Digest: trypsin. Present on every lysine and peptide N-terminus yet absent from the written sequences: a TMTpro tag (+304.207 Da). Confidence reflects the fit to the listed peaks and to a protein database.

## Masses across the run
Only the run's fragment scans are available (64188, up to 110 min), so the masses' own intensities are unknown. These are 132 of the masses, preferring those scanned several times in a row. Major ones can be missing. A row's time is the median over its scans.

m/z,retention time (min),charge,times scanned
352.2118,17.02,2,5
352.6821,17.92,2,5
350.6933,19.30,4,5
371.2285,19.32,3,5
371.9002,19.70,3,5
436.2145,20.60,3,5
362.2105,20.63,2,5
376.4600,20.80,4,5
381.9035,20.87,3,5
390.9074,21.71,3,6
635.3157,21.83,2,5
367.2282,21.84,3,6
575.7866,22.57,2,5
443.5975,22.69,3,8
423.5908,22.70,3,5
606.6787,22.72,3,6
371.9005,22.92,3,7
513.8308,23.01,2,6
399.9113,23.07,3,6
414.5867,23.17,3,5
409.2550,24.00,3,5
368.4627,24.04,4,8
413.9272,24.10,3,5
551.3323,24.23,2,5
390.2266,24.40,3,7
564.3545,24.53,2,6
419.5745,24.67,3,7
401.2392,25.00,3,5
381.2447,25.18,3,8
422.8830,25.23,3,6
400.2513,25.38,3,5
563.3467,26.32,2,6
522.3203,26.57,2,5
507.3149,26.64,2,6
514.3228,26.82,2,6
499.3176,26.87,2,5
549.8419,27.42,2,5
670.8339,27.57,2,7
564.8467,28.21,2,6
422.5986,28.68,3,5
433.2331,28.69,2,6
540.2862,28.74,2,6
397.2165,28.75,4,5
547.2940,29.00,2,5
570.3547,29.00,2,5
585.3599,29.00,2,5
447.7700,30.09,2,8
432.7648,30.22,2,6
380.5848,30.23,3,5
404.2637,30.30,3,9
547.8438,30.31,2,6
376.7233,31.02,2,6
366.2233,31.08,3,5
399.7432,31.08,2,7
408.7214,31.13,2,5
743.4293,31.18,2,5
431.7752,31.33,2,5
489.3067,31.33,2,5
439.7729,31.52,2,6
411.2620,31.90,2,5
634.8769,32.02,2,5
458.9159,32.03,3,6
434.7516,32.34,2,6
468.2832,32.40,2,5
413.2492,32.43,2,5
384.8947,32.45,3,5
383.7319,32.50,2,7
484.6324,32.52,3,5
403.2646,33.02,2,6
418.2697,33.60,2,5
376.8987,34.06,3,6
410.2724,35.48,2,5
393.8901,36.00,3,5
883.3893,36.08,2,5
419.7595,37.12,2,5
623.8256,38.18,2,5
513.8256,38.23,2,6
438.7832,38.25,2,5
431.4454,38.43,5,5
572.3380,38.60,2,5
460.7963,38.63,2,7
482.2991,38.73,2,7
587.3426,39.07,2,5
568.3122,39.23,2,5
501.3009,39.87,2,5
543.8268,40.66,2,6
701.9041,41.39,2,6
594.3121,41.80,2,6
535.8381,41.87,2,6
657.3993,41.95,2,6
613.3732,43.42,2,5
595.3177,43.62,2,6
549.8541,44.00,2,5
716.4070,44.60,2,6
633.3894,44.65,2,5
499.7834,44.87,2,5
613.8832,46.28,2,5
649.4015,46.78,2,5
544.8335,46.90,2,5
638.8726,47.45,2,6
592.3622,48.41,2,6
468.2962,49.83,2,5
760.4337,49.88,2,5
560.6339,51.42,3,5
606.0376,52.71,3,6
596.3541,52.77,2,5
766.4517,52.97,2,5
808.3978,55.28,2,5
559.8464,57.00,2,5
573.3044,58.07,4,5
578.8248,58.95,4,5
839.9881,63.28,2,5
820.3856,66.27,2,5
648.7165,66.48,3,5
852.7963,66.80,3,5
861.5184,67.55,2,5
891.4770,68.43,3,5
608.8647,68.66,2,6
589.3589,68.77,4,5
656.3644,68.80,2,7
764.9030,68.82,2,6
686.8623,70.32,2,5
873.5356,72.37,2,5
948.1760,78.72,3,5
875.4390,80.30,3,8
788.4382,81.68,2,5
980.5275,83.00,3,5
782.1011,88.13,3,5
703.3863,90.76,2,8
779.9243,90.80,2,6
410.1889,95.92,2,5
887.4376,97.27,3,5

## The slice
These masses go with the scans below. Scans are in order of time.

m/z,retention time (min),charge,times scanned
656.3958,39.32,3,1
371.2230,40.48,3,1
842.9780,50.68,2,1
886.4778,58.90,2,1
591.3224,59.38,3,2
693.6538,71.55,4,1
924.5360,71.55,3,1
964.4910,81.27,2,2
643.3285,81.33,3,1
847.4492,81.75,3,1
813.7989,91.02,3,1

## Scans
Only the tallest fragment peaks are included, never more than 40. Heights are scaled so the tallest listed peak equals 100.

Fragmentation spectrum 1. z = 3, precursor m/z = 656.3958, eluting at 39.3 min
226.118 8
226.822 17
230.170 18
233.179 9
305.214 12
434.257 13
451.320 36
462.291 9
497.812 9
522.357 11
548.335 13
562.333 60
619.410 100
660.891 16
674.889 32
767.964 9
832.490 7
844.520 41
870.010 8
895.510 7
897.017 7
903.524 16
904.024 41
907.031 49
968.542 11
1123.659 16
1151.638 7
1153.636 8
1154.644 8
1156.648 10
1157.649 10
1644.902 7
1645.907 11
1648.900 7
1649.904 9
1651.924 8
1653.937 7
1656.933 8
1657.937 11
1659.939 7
Candidate: EGKAEPQPAK
Conf.: 0.99
Peak annotations: 226.118: int PQ, 305.214: intact tag, 434.257: b1, 451.320: y1, 462.291: b3²⁺, 497.812: b4²⁺, 522.357: y2, 562.333: b5²⁺, 619.410: y3, 674.889: b7²⁺, 844.520: y5, 1123.659: b5

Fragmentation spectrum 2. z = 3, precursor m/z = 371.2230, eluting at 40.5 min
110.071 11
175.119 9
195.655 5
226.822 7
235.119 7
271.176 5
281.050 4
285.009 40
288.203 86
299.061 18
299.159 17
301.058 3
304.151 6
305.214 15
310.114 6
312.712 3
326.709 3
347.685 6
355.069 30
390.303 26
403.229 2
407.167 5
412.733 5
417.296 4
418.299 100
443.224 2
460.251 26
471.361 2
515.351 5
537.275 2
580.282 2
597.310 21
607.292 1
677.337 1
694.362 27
Candidate: IPHGDIR
Conf.: 0.99
Peak annotations: 110.071: imm. H, 175.119: y1, 235.119: int PH, 271.176: y2-NH3, 288.203: y2, 299.159: y5²⁺, 305.214: intact tag, 310.114: int HGD, 326.709: b3²⁺, 347.685: y6²⁺, 390.303: a1, 403.229: y3, 407.167: int PHGD, 412.733: b5²⁺, 418.299: b1, 443.224: y4-NH3, 460.251: y4, 515.351: b2, 580.282: y5-NH3, 597.310: y5, 677.337: y6-NH3, 694.362: y6

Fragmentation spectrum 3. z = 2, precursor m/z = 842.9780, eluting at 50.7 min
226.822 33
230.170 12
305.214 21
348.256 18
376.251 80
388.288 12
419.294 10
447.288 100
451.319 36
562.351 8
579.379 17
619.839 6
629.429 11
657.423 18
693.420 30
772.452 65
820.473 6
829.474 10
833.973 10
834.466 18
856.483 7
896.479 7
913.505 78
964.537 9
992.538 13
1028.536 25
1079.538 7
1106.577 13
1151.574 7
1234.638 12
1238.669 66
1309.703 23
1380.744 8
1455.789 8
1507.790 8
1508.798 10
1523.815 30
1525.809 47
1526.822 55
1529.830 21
Candidate: AAPIDGYNQK
Conf.: 0.99
Peak annotations: 305.214: intact tag, 348.256: a1, 376.251: b1, 419.294: a2, 447.288: b2, 451.319: y1, 562.351: y2-NH3, 579.379: y2, 619.839: y8²⁺, 629.429: a4, 657.423: b4, 693.420: y3, 772.452: b5, 829.474: b6, 833.973: p-H2O²⁺, 834.466: p-NH3²⁺, 856.483: y4, 896.479: y5-NH3, 913.505: y5, 964.537: a7, 992.538: b7, 1028.536: y6, 1106.577: b8, 1234.638: b9, 1238.669: y8, 1309.703: y9

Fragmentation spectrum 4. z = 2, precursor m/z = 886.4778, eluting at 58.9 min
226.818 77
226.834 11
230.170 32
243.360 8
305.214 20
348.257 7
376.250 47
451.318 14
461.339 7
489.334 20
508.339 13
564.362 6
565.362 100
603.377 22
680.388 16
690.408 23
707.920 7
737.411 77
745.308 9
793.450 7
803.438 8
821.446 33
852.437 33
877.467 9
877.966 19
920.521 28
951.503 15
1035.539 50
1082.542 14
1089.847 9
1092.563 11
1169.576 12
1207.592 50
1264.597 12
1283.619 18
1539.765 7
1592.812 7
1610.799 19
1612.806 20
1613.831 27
Candidate: ALNSMVDGN[+0.9840]GGK
Conf.: 0.99
Peak annotations: 305.214: intact tag, 348.257: a1, 376.250: b1, 451.318: y1, 461.339: a2, 489.334: b2, 508.339: y2, 565.362: y3, 603.377: b3, 680.388: y4, 690.408: b4, 737.411: y5, 793.450: a5, 803.438: b5-H2O, 821.446: b5, 852.437: y6, 877.467: p-H2O²⁺, 877.966: p-NH3²⁺, 920.521: b6, 951.503: y7, 1035.539: b7, 1082.542: y8, 1092.563: b8, 1169.576: y9, 1207.592: b9, 1283.619: y10

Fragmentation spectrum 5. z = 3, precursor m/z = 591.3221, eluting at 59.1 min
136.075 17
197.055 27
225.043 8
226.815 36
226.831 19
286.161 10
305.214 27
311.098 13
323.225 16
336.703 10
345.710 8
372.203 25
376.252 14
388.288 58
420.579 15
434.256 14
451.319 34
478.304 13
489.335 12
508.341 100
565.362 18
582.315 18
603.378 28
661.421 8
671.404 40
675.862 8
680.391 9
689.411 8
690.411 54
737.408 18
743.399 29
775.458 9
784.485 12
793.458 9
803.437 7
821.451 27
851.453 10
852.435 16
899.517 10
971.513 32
Same neutral mass as scan 4, in a different charge state and at about the same time. The peaks in common include that scan's b4, b5, y1, y2, y3, y4, y5 and y6.
Candidate: ALNSMVDGN[+0.9840]GGK
Conf.: 0.99
Peak annotations: 305.214: intact tag, 376.252: b1, 451.319: y1, 489.335: b2, 508.341: y2, 565.362: y3, 603.378: b3, 680.391: y4, 690.411: b4, 737.408: y5, 793.458: a5, 803.437: b5-H2O, 821.451: b5, 852.435: y6

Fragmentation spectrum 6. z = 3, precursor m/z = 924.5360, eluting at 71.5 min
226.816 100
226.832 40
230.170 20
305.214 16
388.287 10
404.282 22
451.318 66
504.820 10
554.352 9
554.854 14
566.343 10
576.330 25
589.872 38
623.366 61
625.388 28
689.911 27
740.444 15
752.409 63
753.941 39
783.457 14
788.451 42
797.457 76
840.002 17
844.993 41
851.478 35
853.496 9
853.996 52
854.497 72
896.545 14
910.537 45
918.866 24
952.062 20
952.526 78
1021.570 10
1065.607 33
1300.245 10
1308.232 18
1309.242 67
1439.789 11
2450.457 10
Candidate: VGDKVAAEQSLITVEGDK
Conf.: 0.99
Peak annotations: 305.214: intact tag, 404.282: b1, 451.318: y1, 504.820: b4²⁺, 554.352: b5²⁺, 566.343: y2, 576.330: b3, 589.872: b6²⁺, 623.366: y3, 625.388: b7²⁺, 689.911: b8²⁺, 752.409: y4, 753.941: b9²⁺, 788.451: b10-H2O²⁺, 797.457: b10²⁺, 844.993: b11-H2O²⁺, 851.478: y5, 853.996: b11²⁺, 854.497: b11²⁺+i, 910.537: b12²⁺, 918.866: p-NH3³⁺, 952.062: b13-H2O²⁺, 952.526: y6, 1065.607: y7

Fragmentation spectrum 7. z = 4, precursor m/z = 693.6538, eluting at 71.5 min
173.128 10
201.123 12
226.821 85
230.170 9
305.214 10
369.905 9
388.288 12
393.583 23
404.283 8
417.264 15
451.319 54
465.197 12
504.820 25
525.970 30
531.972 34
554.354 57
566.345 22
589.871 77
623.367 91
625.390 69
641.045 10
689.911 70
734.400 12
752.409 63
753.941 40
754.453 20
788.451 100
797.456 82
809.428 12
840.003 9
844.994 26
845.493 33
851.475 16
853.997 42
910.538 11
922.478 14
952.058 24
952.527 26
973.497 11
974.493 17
Same neutral mass as scan 6, at another charge and at about the same time. Recurring here: scan 6's b11²⁺, b12²⁺, y1, y2, y3, y4, y5 and y6.
Candidate: VGDKVAAEQSLITVEGDK
Conf.: 0.99
Peak annotations: 173.128: int SL-CO, 201.123: int SL, 305.214: intact tag, 404.283: b1, 451.319: y1, 504.820: b4²⁺, 554.354: b5²⁺, 566.345: y2, 589.871: b6²⁺, 623.367: y3, 625.390: b7²⁺, 689.911: b8²⁺, 734.400: y4-H2O, 752.409: y4, 753.941: b9²⁺, 788.451: b10-H2O²⁺, 797.456: b10²⁺, 844.994: b11-H2O²⁺, 845.493: b11-H2O²⁺+i, 851.475: y5, 853.997: b11²⁺, 910.538: b12²⁺, 952.058: b13-H2O²⁺, 952.527: y6

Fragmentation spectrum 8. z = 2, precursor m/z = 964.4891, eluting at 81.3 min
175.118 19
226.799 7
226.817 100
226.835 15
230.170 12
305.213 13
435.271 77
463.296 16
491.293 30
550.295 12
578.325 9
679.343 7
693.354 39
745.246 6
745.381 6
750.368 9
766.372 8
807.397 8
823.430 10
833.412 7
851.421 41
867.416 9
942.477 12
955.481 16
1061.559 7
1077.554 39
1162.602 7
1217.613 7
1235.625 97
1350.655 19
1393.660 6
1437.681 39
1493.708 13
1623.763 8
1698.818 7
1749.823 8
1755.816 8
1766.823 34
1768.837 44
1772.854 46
Candidate: WSDGTPLTSEDFLR
Conf.: 0.99
Peak annotations: 175.118: y1, 305.213: intact tag, 435.271: y3, 463.296: a1, 491.293: b1, 550.295: y4, 578.325: b2, 679.343: y5, 693.354: b3, 750.368: b4, 766.372: y6, 823.430: a5, 833.412: b5-H2O, 851.421: b5, 867.416: y7, 955.481: p-H2O²⁺, 1061.559: b7, 1077.554: y9, 1162.602: b8, 1217.613: y11-H2O, 1235.625: y11, 1350.655: y12, 1437.681: y13, 1493.708: b11

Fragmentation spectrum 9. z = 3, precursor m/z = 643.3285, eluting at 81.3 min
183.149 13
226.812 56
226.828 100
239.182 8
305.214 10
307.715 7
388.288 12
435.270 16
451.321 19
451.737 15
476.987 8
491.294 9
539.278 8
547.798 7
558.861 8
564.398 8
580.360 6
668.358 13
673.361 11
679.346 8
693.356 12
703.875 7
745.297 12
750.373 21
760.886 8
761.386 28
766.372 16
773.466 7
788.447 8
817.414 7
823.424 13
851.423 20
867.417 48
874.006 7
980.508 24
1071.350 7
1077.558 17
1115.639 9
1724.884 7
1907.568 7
Same neutral mass as scan 8, at another charge and at about the same time. The peaks in common include scan 8's b3, b4, b5, y3, y5, y6, y7 and y9.
Candidate: WSDGTPLTSEDFLR
Conf.: 0.99
Peak annotations: 305.214: intact tag, 435.270: y3, 491.294: b1, 539.278: y9²⁺, 679.346: y5, 693.356: b3, 750.373: b4, 766.372: y6, 823.424: a5, 851.423: b5, 867.417: y7, 980.508: y8, 1077.558: y9

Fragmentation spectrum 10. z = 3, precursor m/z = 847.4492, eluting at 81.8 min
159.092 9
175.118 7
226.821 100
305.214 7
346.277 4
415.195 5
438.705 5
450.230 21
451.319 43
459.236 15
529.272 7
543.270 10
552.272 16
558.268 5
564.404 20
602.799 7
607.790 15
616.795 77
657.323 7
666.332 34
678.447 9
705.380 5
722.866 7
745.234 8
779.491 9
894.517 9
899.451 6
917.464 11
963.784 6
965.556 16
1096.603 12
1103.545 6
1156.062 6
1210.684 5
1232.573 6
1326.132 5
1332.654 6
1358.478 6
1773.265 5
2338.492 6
Candidate: HTADTSWEVLMADTNLK
Conf.: 0.99
Peak annotations: 159.092: imm. W, 305.214: intact tag, 415.195: int WEV, 450.230: b6-H2O²⁺, 451.319: y1, 459.236: b6²⁺, 543.270: b7-H2O²⁺, 552.272: b7²⁺, 564.404: y2, 607.790: b8-H2O²⁺, 616.795: b8²⁺, 657.323: b9-H2O²⁺, 666.332: b9²⁺, 678.447: y3, 722.866: b10²⁺, 779.491: y4, 894.517: y5, 899.451: b6-H2O, 917.464: b6, 965.556: y6, 1096.603: y7, 1103.545: b7, 1232.573: b8

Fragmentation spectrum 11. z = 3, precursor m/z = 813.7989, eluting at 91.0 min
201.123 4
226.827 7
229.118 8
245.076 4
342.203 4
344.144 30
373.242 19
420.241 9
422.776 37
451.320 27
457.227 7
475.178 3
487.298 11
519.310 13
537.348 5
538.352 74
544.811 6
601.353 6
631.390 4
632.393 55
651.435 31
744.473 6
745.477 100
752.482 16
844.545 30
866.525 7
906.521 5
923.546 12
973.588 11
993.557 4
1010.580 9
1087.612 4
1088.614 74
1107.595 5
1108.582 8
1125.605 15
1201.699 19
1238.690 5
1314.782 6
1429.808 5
Candidate: DVLIVEDIIDSGNTLSK
Conf.: 0.99
Peak annotations: 201.123: int LS, 229.118: int VE, 245.076: int ED, 342.203: int IVE, 344.144: int VED, 420.241: b1, 451.320: y1, 457.227: int IVED, 519.310: b2, 538.352: y2, 632.393: b3, 651.435: y3, 745.477: b4, 752.482: y4, 844.545: b5, 866.525: y5, 906.521: y6-NH3, 923.546: y6, 973.588: b6, 993.557: y7-NH3, 1010.580: y7, 1088.614: b7, 1107.595: y8-H2O, 1108.582: y8-NH3, 1125.605: y8, 1201.699: b8, 1238.690: y9, 1314.782: b9, 1429.808: b10

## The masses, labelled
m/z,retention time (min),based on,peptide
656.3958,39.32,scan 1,EGKAEPQPAK
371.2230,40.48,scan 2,IPHGDIR
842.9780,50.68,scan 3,AAPIDGYNQK
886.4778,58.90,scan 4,ALNSMVDGN[+0.9840]GGK
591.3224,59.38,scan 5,ALNSMVDGN[+0.9840]GGK
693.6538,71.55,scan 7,VGDKVAAEQSLITVEGDK
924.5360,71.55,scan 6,VGDKVAAEQSLITVEGDK
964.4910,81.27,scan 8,WSDGTPLTSEDFLR
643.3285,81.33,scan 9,WSDGTPLTSEDFLR
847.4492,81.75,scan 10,HTADTSWEVLMADTNLK
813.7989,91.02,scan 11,DVLIVEDIIDSGNTLSK